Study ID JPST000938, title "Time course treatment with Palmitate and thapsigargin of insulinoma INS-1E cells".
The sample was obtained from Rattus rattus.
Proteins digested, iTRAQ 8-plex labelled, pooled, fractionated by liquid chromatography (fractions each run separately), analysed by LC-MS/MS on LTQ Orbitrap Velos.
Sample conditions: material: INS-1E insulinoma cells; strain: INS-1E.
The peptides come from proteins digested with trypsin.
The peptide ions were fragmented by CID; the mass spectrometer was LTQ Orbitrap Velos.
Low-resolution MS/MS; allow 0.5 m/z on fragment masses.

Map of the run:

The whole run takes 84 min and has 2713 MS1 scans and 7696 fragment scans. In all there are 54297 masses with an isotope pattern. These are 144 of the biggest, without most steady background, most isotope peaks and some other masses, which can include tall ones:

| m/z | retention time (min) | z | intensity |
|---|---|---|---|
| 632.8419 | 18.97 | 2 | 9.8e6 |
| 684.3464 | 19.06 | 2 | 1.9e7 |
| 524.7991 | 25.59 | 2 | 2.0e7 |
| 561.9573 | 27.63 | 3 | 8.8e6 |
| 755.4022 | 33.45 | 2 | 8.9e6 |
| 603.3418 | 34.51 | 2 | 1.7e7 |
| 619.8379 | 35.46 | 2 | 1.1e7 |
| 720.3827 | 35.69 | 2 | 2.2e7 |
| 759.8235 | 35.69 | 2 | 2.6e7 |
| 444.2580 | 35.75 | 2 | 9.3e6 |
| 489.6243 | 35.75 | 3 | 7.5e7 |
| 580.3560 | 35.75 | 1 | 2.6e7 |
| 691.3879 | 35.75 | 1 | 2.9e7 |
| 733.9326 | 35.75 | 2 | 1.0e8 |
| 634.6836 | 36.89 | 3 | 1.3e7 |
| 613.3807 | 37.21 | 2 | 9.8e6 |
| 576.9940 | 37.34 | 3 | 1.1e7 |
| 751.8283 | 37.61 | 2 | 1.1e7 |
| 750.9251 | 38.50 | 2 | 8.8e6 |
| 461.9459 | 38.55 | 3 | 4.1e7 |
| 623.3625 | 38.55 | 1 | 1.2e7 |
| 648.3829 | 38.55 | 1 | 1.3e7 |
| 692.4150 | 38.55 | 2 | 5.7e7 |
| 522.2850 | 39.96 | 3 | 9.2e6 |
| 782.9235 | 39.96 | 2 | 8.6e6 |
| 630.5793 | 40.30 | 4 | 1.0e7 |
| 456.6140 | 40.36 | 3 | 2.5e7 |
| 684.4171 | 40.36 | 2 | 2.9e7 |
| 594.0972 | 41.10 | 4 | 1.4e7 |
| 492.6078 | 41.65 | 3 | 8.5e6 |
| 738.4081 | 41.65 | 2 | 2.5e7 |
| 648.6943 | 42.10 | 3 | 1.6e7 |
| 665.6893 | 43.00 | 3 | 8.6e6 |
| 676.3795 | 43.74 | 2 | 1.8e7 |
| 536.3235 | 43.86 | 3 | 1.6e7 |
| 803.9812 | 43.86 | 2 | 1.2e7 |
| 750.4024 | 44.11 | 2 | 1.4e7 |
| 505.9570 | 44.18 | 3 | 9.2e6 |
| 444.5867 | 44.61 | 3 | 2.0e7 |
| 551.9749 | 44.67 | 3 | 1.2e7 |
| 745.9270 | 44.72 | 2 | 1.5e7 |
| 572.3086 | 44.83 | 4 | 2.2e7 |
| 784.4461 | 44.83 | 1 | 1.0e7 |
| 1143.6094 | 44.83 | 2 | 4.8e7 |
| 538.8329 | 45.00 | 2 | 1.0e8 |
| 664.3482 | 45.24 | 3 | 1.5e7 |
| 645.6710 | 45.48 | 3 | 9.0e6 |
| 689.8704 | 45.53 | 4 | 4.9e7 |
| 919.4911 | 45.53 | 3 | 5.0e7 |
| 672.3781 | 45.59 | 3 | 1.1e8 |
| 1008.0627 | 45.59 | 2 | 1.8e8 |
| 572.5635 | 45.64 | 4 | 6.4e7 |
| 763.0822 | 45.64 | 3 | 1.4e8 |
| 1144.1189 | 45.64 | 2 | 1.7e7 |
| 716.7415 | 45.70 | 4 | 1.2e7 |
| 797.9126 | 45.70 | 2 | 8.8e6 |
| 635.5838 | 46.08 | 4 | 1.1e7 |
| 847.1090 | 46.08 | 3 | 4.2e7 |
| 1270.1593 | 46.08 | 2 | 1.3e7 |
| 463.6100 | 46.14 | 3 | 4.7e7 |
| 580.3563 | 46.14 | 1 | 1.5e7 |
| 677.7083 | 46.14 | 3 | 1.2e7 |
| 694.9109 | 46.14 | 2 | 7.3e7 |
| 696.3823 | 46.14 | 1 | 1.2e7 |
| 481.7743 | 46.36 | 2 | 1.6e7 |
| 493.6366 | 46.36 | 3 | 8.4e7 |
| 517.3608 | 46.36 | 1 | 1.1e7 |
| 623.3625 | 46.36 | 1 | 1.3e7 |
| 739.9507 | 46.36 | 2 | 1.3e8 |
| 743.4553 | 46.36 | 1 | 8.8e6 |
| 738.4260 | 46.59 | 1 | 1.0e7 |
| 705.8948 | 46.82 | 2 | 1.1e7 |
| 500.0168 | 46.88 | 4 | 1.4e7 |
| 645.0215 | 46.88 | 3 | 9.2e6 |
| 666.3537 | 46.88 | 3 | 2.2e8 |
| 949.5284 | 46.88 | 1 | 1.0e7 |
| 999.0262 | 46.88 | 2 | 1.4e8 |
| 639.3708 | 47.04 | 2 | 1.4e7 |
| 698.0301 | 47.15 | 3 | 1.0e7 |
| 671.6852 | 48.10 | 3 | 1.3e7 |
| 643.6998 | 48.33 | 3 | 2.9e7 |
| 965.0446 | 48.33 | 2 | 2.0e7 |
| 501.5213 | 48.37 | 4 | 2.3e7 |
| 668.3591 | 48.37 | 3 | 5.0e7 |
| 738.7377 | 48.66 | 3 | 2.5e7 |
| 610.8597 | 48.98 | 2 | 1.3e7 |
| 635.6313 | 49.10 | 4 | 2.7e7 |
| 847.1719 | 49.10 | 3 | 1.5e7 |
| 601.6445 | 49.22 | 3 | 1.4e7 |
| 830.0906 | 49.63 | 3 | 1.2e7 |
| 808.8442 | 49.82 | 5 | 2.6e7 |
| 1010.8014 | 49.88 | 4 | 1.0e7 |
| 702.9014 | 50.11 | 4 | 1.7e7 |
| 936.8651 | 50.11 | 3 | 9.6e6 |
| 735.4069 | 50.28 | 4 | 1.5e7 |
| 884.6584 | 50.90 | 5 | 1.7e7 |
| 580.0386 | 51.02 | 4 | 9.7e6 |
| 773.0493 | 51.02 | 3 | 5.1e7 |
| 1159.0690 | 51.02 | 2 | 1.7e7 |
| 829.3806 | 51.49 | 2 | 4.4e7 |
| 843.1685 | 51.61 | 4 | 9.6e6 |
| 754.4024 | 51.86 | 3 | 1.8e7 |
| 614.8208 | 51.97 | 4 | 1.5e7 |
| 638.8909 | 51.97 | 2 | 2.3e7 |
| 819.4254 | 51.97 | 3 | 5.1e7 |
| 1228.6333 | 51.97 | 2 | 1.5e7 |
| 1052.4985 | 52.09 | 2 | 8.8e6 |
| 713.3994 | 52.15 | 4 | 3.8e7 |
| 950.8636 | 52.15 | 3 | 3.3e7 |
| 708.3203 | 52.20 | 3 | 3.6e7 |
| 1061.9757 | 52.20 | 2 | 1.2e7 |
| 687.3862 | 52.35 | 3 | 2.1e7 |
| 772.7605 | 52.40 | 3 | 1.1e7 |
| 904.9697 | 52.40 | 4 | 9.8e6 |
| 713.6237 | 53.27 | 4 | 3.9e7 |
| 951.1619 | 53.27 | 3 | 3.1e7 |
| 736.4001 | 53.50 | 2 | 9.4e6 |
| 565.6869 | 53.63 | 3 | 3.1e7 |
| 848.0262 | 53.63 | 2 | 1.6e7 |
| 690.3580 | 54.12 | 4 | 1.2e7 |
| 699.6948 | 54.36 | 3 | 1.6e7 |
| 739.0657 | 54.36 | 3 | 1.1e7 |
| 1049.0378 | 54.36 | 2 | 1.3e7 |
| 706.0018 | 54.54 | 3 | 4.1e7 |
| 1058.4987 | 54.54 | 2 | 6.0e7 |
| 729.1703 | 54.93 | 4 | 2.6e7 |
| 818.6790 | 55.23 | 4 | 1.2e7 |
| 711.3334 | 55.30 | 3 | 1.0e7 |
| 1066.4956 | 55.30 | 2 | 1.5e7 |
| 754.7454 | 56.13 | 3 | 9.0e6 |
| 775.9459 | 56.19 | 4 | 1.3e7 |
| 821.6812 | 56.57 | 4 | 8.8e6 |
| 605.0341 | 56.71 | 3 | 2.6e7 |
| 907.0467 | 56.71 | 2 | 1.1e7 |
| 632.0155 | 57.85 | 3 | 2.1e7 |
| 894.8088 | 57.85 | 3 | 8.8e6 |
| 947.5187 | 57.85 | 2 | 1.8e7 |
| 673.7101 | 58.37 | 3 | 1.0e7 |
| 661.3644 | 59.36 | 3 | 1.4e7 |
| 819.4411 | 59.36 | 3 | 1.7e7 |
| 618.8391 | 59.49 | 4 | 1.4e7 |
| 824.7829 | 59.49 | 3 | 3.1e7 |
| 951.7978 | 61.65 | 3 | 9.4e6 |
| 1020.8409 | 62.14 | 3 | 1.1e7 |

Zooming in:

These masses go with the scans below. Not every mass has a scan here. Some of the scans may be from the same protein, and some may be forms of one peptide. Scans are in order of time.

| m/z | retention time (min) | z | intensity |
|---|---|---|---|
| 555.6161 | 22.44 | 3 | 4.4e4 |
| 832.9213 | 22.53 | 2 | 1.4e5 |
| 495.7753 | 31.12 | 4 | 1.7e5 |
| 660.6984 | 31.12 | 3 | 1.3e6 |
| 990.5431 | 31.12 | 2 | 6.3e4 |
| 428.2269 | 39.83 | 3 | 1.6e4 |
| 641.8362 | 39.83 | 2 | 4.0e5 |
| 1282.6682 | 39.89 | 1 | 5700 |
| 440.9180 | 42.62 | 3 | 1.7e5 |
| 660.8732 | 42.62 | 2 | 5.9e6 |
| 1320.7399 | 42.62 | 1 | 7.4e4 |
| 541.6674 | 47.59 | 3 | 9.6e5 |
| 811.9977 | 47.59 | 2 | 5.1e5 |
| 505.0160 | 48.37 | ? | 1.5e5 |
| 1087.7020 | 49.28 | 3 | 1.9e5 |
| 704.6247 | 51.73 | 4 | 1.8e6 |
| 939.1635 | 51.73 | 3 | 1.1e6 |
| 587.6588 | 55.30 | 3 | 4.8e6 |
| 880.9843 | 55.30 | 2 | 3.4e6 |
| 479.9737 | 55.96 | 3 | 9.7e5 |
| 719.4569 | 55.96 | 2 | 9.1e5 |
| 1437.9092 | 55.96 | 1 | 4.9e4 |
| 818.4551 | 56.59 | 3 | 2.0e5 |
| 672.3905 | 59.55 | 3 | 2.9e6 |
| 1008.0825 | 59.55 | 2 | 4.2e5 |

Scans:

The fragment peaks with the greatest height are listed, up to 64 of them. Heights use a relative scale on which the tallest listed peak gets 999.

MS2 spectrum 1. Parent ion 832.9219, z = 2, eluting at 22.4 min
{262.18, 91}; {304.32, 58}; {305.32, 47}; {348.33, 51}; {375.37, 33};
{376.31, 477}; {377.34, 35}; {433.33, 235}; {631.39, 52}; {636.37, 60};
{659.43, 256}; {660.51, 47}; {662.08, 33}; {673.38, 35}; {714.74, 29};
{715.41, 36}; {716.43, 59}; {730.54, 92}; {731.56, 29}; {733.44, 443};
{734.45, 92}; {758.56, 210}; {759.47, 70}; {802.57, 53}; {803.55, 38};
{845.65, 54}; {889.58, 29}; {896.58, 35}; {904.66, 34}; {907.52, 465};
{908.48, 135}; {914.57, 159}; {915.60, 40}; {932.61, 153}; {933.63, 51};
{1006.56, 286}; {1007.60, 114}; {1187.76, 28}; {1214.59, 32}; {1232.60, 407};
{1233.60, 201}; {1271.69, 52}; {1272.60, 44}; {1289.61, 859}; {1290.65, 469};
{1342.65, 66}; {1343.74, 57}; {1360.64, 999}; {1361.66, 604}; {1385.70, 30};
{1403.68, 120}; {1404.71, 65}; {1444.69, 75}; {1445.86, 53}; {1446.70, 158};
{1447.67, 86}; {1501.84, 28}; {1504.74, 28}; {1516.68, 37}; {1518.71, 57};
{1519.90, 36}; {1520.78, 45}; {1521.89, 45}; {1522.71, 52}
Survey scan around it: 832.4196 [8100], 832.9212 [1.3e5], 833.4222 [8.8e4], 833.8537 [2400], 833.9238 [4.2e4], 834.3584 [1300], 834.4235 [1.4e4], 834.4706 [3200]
Ion assignments: 262.18 y2 +SR, 636.37 y6, 733.44 y7 +P, 907.52 y9 +SS, 1006.56 y10 +V, 1232.60 y12 +PE, 1289.61 y13 +G, 376.31 b1 +[iTRAQ8plex]-A, 433.33 b2 +G, 659.43 b4 +PE, 758.56 b5 +V, 845.65 b6 +S, 932.61 b7 +S, 1187.76 b10 +PGT, 1403.68 b12 +SE, 715.41 y7-H2O, 716.43 y7-NH3, 802.57 y8-H2O, 889.58 y9-H2O, 1214.59 y12-H2O, 1271.69 y13-H2O, 914.57 b7-H2O, 1385.70 b12-H2O, 348.33 a1, 631.39 a4, 730.54 a5, 904.66 a7, 377.34 b1+i, 660.51 b4+i, 734.45 y7+i, 759.47 b5+i, 908.48 y9+i, 915.60 b7-H2O+i, 933.63 b7+i, 1007.60 y10+i, 1233.60 y12+i, 1290.65 y13+i, 1404.71 b12+i
Sequences that fit: {"[iTRAQ8plex]-AGPEVSSPGTSESR": "99%"}
Protein: Adenosine 5'-monophosphoramidase HINT3 (Hint3, Q8K3P7, Rattus norvegicus)

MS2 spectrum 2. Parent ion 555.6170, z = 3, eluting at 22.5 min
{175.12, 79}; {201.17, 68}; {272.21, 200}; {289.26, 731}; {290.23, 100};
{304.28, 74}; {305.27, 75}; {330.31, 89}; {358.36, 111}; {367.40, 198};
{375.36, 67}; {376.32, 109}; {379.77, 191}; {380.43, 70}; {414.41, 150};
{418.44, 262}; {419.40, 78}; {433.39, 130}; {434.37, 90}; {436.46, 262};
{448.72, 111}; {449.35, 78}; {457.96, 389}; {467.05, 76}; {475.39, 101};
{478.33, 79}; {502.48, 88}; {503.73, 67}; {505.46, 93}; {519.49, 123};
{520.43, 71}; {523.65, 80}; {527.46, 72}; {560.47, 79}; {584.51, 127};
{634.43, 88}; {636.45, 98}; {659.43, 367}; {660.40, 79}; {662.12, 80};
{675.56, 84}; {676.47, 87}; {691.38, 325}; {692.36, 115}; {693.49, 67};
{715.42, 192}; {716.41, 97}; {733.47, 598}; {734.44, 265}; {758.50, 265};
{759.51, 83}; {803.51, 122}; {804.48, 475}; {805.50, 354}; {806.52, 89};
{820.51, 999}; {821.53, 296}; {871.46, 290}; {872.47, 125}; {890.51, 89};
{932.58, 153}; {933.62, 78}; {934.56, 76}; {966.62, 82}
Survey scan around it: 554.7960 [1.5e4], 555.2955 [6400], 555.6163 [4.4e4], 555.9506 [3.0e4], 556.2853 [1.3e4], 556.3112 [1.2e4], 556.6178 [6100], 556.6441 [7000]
Same neutral mass as scan 1, at another charge and at about the same time. The peaks in common include that scan's b1, b2, b4, b5, b7, y6 and y7.
Ion assignments: 175.12 y1 +R, 478.33 y4 +SES, 636.45 y6 +GT, 733.47 y7 +P, 367.40 y7^2, 820.51 y8 +S, 503.73 y10^2 +VS, 376.32 b1 +[iTRAQ8plex]-A, 433.39 b2 +G, 659.43 b4 +PE, 758.50 b5 +V, 932.58 b7 +SS, 467.05 b7^2, 715.42 y7-H2O, 358.36 y7-H2O^2, 890.51 y9-NH3, 457.96 b7-H2O^2, 502.48 a3, 660.40 b4+i, 716.41 y7-H2O+i, 734.44 y7+i, 759.51 b5+i, 821.53 y8+i, 933.62 b7+i
Sequences that fit: {"[iTRAQ8plex]-AGPEVSSPGTSESR": "99%"}
Protein: Adenosine 5'-monophosphoramidase HINT3 (Hint3, Q8K3P7, Rattus norvegicus)

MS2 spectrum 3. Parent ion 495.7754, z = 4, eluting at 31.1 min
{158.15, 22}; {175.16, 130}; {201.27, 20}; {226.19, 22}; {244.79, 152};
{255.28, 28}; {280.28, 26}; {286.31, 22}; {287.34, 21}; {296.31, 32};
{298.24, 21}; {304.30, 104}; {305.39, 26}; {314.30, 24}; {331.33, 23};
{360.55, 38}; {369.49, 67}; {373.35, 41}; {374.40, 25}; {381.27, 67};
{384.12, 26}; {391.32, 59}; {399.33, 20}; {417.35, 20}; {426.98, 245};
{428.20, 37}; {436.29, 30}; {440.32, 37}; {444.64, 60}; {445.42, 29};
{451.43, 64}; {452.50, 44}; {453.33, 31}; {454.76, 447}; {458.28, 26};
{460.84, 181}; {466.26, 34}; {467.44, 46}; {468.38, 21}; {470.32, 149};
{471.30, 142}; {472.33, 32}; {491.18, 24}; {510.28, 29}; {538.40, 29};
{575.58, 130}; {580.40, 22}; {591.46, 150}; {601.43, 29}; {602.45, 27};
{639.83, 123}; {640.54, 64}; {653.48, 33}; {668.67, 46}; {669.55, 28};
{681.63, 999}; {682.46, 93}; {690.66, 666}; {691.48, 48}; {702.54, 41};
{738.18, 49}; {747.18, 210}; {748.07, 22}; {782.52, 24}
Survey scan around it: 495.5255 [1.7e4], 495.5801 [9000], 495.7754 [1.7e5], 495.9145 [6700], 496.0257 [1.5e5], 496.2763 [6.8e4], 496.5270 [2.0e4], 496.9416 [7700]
Ion assignments: 175.16 y1 +R, 304.30 y2 +E, 391.32 y3 +S, 244.79 y4^2 +P, 601.43 y5 +L, 702.54 y6 +T, 426.98 b2^2 +[iTRAQ8plex]-K[iTRAQ8plex]D, 575.58 b5^2 +EPA, 639.83 b6^2 +E, 690.66 b7^2 +T, 747.18 b8^2 +L, 470.32 y4-H2O, 681.63 b7-H2O^2
Sequences that fit: {"[iTRAQ8plex]-K[iTRAQ8plex]DEPAETLPSER": "99%"}
Protein: E3 ubiquitin-protein ligase RAD18 (Rad18, A0JPN0, Rattus norvegicus)

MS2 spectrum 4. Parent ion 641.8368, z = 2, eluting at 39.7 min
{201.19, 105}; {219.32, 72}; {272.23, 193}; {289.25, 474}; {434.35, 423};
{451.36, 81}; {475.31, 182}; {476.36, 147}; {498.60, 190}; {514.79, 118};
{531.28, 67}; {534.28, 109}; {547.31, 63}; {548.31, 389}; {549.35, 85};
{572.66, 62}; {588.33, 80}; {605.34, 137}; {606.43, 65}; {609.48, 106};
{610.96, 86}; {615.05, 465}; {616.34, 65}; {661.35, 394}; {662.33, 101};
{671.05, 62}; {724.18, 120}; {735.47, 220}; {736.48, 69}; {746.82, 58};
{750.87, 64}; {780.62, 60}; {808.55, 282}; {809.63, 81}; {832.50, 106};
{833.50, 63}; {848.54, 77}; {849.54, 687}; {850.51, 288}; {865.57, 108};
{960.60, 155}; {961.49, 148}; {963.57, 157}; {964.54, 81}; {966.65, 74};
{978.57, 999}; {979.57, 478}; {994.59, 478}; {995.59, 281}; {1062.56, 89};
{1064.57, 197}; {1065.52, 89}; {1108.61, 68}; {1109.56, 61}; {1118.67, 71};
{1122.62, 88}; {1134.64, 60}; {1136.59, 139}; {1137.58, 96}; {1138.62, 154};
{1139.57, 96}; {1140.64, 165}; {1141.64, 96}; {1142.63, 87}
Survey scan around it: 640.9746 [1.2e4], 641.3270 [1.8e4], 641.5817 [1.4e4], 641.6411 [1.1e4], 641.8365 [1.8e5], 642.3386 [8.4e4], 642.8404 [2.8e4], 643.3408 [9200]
Ion assignments: 289.25 y2 +NR, 475.31 y4 +GE, 735.47 y6 +IF, 849.54 y7 +N, 434.35 b1 +[iTRAQ8plex]-E, 548.31 b2 +N, 661.35 b3 +I, 808.55 b4 +F, 865.57 b5 +G, 994.59 b6 +E, 1108.61 b7 +N, 272.23 y2-NH3, 605.34 y5-NH3, 832.50 y7-NH3, 531.28 b2-NH3, 848.54 b5-NH3, 780.62 a4, 966.65 a6, 549.35 b2+i, 606.43 y5-NH3+i, 662.33 b3+i, 736.48 y6+i, 809.63 b4+i, 833.50 y7-NH3+i, 850.51 y7+i, 995.59 b6+i
Sequences that fit: {"[iTRAQ8plex]-ENIFGENR": "99%"}
Protein: Protein kinase C delta type (Prkcd, P09215, Rattus norvegicus)

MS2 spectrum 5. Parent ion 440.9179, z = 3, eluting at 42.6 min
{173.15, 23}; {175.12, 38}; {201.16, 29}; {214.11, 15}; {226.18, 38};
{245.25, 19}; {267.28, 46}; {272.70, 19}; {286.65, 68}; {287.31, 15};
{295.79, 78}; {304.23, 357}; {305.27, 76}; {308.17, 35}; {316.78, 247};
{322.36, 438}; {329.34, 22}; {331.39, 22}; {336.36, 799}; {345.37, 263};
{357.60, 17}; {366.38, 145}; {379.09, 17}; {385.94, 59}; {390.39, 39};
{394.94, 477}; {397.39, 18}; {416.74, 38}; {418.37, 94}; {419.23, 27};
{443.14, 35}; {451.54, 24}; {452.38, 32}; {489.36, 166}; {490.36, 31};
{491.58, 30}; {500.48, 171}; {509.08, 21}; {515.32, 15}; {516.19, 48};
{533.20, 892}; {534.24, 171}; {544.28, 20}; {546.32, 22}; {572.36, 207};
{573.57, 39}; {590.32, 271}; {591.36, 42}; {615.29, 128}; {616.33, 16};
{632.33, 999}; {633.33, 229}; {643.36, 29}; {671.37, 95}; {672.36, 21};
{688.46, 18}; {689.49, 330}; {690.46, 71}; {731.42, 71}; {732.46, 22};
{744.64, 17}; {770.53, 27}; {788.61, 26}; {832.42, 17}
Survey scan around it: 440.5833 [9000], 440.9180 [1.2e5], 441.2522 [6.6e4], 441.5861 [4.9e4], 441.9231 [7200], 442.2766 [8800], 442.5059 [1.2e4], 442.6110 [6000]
Ion assignments: 175.12 y1 +R, 304.23 y2 +E, 533.20 y4 +ND, 267.28 y4^2, 632.33 y5 +V, 316.78 y5^2, 731.42 y6 +V, 366.38 y6^2, 832.42 y7 +T, 416.74 y7^2, 418.37 b1 +[iTRAQ8plex]-L, 489.36 b2 +A, 590.32 b3 +T, 689.49 b4 +V, 345.37 b4^2, 788.61 b5 +V, 394.94 b5^2, 516.19 y4-NH3, 615.29 y5-NH3, 572.36 b3-H2O, 336.36 b4-H2O^2, 770.53 b5-H2O, 500.48 b7-H2O^2, 390.39 a1, 490.36 b2+i, 534.24 y4+i, 591.36 b3+i, 616.33 y5-NH3+i, 633.33 y5+i, 690.46 b4+i, 732.46 y6+i
Sequences that fit: {"[iTRAQ8plex]-LATVVNDER": "99%"}
Protein: Pre-mRNA-splicing factor SYF1 (Xab2, Q99PK0, Rattus norvegicus)

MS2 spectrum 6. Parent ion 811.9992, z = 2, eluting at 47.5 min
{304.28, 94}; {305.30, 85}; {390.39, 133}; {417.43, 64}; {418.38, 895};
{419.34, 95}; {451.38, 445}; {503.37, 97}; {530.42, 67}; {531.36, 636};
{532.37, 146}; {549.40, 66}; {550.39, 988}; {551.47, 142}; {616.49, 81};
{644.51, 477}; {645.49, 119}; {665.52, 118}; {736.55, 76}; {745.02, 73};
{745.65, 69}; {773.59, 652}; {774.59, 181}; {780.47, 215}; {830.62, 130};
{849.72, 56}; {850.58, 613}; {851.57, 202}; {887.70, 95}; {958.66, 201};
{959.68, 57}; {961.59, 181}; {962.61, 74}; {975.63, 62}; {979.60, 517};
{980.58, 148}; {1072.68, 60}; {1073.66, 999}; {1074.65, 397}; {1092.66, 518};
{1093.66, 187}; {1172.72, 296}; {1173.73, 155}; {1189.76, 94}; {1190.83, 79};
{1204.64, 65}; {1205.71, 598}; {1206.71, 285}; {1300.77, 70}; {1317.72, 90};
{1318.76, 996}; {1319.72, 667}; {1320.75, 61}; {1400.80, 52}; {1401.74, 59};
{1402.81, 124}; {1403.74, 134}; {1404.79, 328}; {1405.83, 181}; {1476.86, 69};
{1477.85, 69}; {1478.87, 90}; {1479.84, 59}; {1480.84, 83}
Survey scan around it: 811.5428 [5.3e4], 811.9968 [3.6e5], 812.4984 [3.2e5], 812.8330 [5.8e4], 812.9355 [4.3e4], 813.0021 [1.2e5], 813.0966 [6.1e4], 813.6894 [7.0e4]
Ion assignments: 451.38 y1 +K[iTRAQ8plex], 550.39 y2 +V, 665.52 y3 +D, 736.55 y4 +A, 850.58 y6 +GG, 979.60 y7 +E, 1092.66 y8 +L, 1205.71 y9 +L, 418.38 b1 +[iTRAQ8plex]-L, 531.36 b2 +L, 644.51 b3 +L, 773.59 b4 +E, 830.62 b5 +G, 887.70 b6 +G, 958.66 b7 +A, 1073.66 b8 +D, 1172.72 b9 +V, 961.59 y7-H2O, 390.39 a1, 503.37 a2, 616.49 a3, 745.65 a4, 419.34 b1+i, 551.47 y2+i, 645.49 b3+i, 774.59 b4+i, 851.57 y6+i, 959.68 b7+i, 980.58 y7+i, 1074.65 b8+i, 1093.66 y8+i, 1173.73 b9+i, 1206.71 y9+i
Sequences that fit: {"[iTRAQ8plex]-LLLEGGADVK[iTRAQ8plex]": "99%"}
Protein: RCG45481, isoform CRA_a (Asb6, A6JU06, Rattus norvegicus)

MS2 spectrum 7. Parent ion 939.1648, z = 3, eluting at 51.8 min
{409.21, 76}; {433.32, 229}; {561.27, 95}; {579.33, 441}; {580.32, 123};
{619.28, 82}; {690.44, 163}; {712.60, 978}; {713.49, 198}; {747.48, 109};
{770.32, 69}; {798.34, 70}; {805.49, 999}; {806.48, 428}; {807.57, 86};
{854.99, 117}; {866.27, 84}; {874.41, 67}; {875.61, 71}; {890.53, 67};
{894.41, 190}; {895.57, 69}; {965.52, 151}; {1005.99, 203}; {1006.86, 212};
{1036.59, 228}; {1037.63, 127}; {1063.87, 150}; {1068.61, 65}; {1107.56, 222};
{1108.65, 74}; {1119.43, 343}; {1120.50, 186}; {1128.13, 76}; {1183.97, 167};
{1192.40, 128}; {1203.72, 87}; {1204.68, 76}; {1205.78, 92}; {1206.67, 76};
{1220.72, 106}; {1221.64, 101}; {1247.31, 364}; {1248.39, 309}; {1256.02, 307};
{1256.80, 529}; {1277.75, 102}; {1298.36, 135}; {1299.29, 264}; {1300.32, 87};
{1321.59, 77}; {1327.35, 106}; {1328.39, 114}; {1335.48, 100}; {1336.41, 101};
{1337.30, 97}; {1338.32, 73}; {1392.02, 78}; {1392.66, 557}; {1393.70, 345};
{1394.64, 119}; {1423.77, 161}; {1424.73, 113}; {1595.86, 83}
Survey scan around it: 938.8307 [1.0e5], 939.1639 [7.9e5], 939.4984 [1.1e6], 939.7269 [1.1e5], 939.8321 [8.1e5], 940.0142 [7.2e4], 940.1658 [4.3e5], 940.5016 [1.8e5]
Ion assignments: 409.21 y3 +FSR, 579.33 y5 +GI, 805.49 y7 +PE, 1423.77 y10 +GK[iTRAQ8plex]E, 712.60 y10^2, 770.32 y11^2 +D, 1595.86 y12 +G, 798.34 y12^2, 854.99 y13^2 +L, 890.53 y14^2 +A, 1063.87 y18^2, 1128.13 y19^2 +E, 1192.40 y20^2 +Q, 433.32 b1 +[iTRAQ8plex]-Q, 747.48 b4 +QEG, 894.41 b5 +F, 965.52 b6 +A, 1036.59 b7 +A, 1107.56 b8 +A, 1220.72 b9 +L, 1392.66 b11 +GD, 1005.99 b14^2 +GK[iTRAQ8plex]E, 1119.43 b16^2 +PE, 1321.59 b20^2, 561.27 b2 or y5-H2O, 1277.75 b10 or b19^2, 580.32 y5+i, 806.48 y7+i, 895.57 b5+i, 1037.63 b7+i, 1108.65 b8+i, 1221.64 b9+i, 1393.70 b11+i, 1424.73 y10+i
Sequences that fit: {"[iTRAQ8plex]-QQEGFAAALGDGK[iTRAQ8plex]EPEGIFSR": "99%"}
Protein: Large ribosomal subunit protein bL20m (Mrpl20, A6IUS6, Rattus norvegicus)

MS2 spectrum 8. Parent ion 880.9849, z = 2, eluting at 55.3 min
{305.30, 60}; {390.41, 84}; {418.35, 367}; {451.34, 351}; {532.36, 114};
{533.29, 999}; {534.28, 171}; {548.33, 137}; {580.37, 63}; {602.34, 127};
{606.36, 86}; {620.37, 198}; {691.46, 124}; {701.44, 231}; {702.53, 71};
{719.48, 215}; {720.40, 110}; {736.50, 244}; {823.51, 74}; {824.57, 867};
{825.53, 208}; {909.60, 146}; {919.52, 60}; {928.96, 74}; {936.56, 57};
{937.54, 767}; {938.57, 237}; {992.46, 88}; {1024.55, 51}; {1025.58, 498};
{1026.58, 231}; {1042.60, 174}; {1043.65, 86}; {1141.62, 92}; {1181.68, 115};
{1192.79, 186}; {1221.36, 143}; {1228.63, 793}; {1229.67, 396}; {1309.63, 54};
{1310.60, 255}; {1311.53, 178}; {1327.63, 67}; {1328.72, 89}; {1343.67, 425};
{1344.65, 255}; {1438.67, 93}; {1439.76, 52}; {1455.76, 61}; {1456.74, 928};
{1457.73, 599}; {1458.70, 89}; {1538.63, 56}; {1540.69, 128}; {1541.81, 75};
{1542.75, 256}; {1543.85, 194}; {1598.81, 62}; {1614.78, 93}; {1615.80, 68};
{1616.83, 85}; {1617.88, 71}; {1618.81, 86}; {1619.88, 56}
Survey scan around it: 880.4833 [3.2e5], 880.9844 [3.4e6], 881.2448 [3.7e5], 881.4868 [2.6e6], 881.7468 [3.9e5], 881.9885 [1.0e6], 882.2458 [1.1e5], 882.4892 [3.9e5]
Ion assignments: 451.34 y1 +K[iTRAQ8plex], 580.37 y2 +E, 824.57 y4 +PF, 1042.60 y5 +W[Dioxidation], 1141.62 y6 +V, 1228.63 y7 +S, 1343.67 y8 +D, 418.35 b1 +[iTRAQ8plex]-I, 533.29 b2 +D, 620.37 b3 +S, 719.48 b4 +V, 937.54 b5 +W[Dioxidation], 1181.68 b7 +PF, 1310.60 b8 +E, 1024.55 y5-H2O, 1025.58 y5-NH3, 602.34 b3-H2O, 701.44 b4-H2O, 919.52 b5-H2O, 390.41 a1, 691.46 a4, 534.28 b2+i, 702.53 b4-H2O+i, 720.40 b4+i, 825.53 y4+i, 938.57 b5+i, 1026.58 y5-NH3+i, 1043.65 y5+i, 1229.67 y7+i, 1311.53 b8+i, 1344.65 y8+i
Sequences that fit: {"[iTRAQ8plex]-IDSVW[Dioxidation]PFEK[iTRAQ8plex]": "90%"}
Protein: Synaptic vesicle membrane protein VAT-1 homolog (Vat1, Q3MIE4, Rattus norvegicus)

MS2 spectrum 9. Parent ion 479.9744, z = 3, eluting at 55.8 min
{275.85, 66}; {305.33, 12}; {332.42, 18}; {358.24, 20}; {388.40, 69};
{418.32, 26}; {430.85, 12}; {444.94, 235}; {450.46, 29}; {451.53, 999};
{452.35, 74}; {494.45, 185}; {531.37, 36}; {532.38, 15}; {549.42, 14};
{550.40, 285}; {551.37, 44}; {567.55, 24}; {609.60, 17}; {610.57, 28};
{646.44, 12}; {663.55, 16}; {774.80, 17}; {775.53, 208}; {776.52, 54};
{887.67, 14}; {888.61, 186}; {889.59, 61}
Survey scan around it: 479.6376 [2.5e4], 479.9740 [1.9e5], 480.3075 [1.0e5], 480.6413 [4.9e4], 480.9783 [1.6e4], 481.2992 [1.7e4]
Ion assignments: 451.53 y1 +K[iTRAQ8plex], 550.40 y2 +V, 275.85 y2^2, 663.55 y3 +L, 418.32 b1 +[iTRAQ8plex]-L, 531.37 b2 +L, 775.53 b4 +DE, 888.61 b5 +L, 444.94 b5^2, 494.45 b6^2 +V, 452.35 y1+i, 551.37 y2+i, 776.52 b4+i
Sequences that fit: {"[iTRAQ8plex]-LLDELVK[iTRAQ8plex]": "99%"}
Protein: E3 ubiquitin-protein ligase RAD18 (Rad18, A0JPN0, Rattus norvegicus)

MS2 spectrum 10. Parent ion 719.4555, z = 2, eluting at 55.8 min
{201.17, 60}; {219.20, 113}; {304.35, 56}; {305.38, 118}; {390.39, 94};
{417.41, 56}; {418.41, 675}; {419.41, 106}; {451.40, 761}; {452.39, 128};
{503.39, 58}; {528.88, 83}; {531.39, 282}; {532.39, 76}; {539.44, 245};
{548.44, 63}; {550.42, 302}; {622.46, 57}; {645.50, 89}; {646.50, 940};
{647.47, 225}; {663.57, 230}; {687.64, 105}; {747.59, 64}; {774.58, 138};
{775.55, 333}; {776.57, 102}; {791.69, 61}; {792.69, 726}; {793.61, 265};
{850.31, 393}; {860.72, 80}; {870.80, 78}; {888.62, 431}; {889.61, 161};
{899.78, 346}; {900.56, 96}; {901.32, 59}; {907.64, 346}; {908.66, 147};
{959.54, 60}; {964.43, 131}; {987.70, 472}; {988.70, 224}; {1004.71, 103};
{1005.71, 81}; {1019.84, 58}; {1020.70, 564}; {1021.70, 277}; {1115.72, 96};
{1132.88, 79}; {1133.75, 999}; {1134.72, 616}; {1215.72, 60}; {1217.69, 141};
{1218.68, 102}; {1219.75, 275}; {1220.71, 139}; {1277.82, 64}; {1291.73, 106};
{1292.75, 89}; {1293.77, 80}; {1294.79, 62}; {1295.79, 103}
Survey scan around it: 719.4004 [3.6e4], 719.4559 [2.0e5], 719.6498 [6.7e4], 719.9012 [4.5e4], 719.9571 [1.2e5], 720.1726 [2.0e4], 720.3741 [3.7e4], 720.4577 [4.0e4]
The same neutral mass as scan 9, in a different charge state and at about the same time. The peaks in common include that scan's b1, b2, b4, b5, y1, y2 and y3.
Ion assignments: 451.40 y1 +K[iTRAQ8plex], 550.42 y2 +V, 663.57 y3 +L, 792.69 y4 +E, 907.64 y5 +D, 1020.70 y6 +L, 418.41 b1 +[iTRAQ8plex]-L, 531.39 b2 +L, 646.50 b3 +D, 775.55 b4 +E, 888.62 b5 +L, 987.70 b6 +V, 645.50 y3-H2O, 774.58 y4-H2O, 390.39 a1, 503.39 a2, 747.59 a4, 860.72 a5, 419.41 b1+i, 452.39 y1+i, 647.47 b3+i, 776.57 b4+i, 793.61 y4+i, 908.66 y5+i, 988.70 b6+i, 1021.70 y6+i
Sequences that fit: {"[iTRAQ8plex]-LLDELVK[iTRAQ8plex]": "99%"}
Protein: E3 ubiquitin-protein ligase RAD18 (Rad18, A0JPN0, Rattus norvegicus)

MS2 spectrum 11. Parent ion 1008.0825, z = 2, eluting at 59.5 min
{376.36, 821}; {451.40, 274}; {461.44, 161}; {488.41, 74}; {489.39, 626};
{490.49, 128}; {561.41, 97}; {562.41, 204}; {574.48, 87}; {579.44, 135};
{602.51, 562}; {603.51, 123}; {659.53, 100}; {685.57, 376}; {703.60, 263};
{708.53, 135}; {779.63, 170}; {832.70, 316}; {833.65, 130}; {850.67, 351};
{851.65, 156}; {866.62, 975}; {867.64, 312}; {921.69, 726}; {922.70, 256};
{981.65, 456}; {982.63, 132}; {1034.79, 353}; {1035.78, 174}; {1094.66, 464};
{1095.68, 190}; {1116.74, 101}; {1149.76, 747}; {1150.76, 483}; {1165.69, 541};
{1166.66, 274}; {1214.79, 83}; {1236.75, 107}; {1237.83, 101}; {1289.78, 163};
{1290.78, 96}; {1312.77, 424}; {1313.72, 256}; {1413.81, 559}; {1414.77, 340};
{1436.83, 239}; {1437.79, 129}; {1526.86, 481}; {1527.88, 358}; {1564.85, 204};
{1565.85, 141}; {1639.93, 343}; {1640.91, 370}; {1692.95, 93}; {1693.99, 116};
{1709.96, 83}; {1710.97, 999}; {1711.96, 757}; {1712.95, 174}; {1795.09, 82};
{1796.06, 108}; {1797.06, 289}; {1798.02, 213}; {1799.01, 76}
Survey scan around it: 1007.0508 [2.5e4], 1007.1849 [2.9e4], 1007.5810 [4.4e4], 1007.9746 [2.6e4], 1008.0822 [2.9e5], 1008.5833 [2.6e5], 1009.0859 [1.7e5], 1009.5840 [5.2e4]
Ion assignments: 451.40 y1 +K[iTRAQ8plex], 579.44 y2 +Q, 708.53 y3 +E, 779.63 y4 +A, 866.62 y5 +S, 981.65 y6 +D, 1094.66 y7 +L, 1165.69 y8 +A, 1312.77 y9 +F, 1413.81 y10 +T, 1526.86 y11 +L, 1639.93 y12 +I, 376.36 b1 +[iTRAQ8plex]-A, 489.39 b2 +I, 602.51 b3 +L, 703.60 b4 +T, 850.67 b5 +F, 921.69 b6 +A, 1034.79 b7 +L, 1149.76 b8 +D, 1236.75 b9 +S, 1436.83 b11 +AE, 1564.85 b12 +Q, 561.41 y2-H2O, 562.41 y2-NH3, 685.57 b4-H2O, 1289.78 b10-H2O, 461.44 a2, 574.48 a3, 490.49 b2+i, 603.51 b3+i, 851.65 b5+i, 867.64 y5+i, 922.70 b6+i, 982.63 y6+i, 1035.78 b7+i, 1095.68 y7+i, 1150.76 b8+i, 1166.66 y8+i, 1237.83 b9+i, 1290.78 b10-H2O+i, 1313.72 y9+i, 1414.77 y10+i, 1437.79 b11+i, 1527.88 y11+i, 1565.85 b12+i, 1640.91 y12+i
Sequences that fit: {"[iTRAQ8plex]-AILTFALDSAEQK[iTRAQ8plex]": "99%"}
Protein: Exosome complex component RRP46 (Exosc5, A0A8I6GHQ8, Rattus norvegicus)

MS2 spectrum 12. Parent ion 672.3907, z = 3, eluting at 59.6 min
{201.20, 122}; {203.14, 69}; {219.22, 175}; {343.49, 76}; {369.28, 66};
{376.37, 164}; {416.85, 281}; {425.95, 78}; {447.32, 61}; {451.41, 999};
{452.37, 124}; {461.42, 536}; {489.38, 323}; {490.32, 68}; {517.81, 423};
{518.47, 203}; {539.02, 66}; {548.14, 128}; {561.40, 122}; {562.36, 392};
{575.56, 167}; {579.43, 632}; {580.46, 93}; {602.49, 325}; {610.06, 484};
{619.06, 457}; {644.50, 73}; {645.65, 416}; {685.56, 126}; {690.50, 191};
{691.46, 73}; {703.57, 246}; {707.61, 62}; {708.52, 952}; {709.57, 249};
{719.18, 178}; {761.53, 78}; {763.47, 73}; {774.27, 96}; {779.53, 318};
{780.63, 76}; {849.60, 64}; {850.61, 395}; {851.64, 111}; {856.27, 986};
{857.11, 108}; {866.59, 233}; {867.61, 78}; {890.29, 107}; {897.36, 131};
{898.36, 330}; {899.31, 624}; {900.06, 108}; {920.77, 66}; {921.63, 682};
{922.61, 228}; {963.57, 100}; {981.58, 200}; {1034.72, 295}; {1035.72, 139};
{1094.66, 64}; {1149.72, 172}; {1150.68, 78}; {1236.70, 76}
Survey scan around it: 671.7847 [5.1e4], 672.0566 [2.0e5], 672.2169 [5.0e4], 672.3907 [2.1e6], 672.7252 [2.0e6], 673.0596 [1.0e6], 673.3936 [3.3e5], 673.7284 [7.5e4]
Same neutral mass as scan 11, in a different charge state and at about the same time. The peaks in common include scan 11's b9, y1, y2, y3, y4, y5, y6 and y7.
Ion assignments: 451.41 y1 +K[iTRAQ8plex], 579.43 y2 +Q, 708.52 y3 +E, 779.53 y4 +A, 866.59 y5 +S, 981.58 y6 +D, 1094.66 y7 +L, 548.14 y7^2, 707.61 y10^2 +TFA, 376.37 b1 +[iTRAQ8plex]-A, 489.38 b2 +I, 602.49 b3 +L, 703.57 b4 +T, 850.61 b5 +F, 425.95 b5^2, 921.63 b6 +A, 1034.72 b7 +L, 517.81 b7^2, 1149.72 b8 +D, 575.56 b8^2, 1236.70 b9 +S, 619.06 b9^2, 719.18 b11^2 +AE, 561.40 y2-H2O, 690.50 y3-H2O, 761.53 y4-H2O, 849.60 y5-NH3, 963.57 y6-H2O, 539.02 y7-H2O^2, 685.56 b4-H2O, 610.06 b9-H2O^2, 645.65 b10-H2O^2, 774.27 b12-H2O^2, 461.42 a2 or b6^2, 452.37 y1+i, 490.32 b2+i, 580.46 y2+i, 709.57 y3+i, 780.63 y4+i, 851.64 b5+i, 867.61 y5+i, 922.61 b6+i, 1035.72 b7+i, 1150.68 b8+i
Sequences that fit: {"[iTRAQ8plex]-AILTFALDSAEQK[iTRAQ8plex]": "99%"}
Protein: Exosome complex component RRP46 (Exosc5, A0A8I6GHQ8, Rattus norvegicus)

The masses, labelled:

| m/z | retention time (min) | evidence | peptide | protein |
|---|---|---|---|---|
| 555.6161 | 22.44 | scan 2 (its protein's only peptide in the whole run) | [iTRAQ8plex]-AGPEVSSPGTSESR | Hint3 (rests on one peptide) |
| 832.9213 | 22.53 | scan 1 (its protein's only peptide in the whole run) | [iTRAQ8plex]-AGPEVSSPGTSESR | Hint3 (rests on one peptide) |
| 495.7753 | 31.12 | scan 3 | [iTRAQ8plex]-K[iTRAQ8plex]DEPAETLPSER | Rad18 |
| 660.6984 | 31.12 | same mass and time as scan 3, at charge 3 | [iTRAQ8plex]-K[iTRAQ8plex]DEPAETLPSER | Rad18 |
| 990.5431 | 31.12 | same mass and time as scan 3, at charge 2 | [iTRAQ8plex]-K[iTRAQ8plex]DEPAETLPSER | Rad18 |
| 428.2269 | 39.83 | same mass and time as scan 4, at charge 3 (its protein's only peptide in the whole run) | [iTRAQ8plex]-ENIFGENR | Prkcd (rests on one peptide) |
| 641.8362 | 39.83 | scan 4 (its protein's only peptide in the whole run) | [iTRAQ8plex]-ENIFGENR | Prkcd (rests on one peptide) |
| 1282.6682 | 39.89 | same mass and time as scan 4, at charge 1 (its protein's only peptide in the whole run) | [iTRAQ8plex]-ENIFGENR | Prkcd (rests on one peptide) |
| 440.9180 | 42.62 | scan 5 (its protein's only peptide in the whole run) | [iTRAQ8plex]-LATVVNDER | Xab2 (rests on one peptide) |
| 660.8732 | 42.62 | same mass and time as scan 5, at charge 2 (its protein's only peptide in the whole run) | [iTRAQ8plex]-LATVVNDER | Xab2 (rests on one peptide) |
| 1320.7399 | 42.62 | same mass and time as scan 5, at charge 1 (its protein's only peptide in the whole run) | [iTRAQ8plex]-LATVVNDER | Xab2 (rests on one peptide) |
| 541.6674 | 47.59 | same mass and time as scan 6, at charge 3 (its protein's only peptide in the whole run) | [iTRAQ8plex]-LLLEGGADVK[iTRAQ8plex] | Asb6 (rests on one peptide) |
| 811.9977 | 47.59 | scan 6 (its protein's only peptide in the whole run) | [iTRAQ8plex]-LLLEGGADVK[iTRAQ8plex] | Asb6 (rests on one peptide) |
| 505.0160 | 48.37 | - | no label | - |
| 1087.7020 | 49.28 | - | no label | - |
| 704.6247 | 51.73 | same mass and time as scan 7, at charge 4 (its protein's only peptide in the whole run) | [iTRAQ8plex]-QQEGFAAALGDGK[iTRAQ8plex]EPEGIFSR | Mrpl20 (rests on one peptide) |
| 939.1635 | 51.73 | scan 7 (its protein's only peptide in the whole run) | [iTRAQ8plex]-QQEGFAAALGDGK[iTRAQ8plex]EPEGIFSR | Mrpl20 (rests on one peptide) |
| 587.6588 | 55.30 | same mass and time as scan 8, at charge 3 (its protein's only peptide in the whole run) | [iTRAQ8plex]-IDSVW[Dioxidation]PFEK[iTRAQ8plex] | Vat1 (rests on one peptide) |
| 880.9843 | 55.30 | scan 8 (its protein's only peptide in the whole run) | [iTRAQ8plex]-IDSVW[Dioxidation]PFEK[iTRAQ8plex] | Vat1 (rests on one peptide) |
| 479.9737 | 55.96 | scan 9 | [iTRAQ8plex]-LLDELVK[iTRAQ8plex] | Rad18 |
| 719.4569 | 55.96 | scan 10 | [iTRAQ8plex]-LLDELVK[iTRAQ8plex] | Rad18 |
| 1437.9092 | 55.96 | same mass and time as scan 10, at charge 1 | [iTRAQ8plex]-LLDELVK[iTRAQ8plex] | Rad18 |
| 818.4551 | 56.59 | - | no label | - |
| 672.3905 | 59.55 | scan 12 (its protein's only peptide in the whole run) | [iTRAQ8plex]-AILTFALDSAEQK[iTRAQ8plex] | Exosc5 (rests on one peptide) |
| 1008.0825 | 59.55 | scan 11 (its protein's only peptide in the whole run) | [iTRAQ8plex]-AILTFALDSAEQK[iTRAQ8plex] | Exosc5 (rests on one peptide) |

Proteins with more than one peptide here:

- Scans 3, 9 and 10: 2 peptides of E3 ubiquitin-protein ligase RAD18 (Rad18, A0JPN0, Rattus norvegicus). These scans cover residues 77-83 and 375-386 of its 494 residues.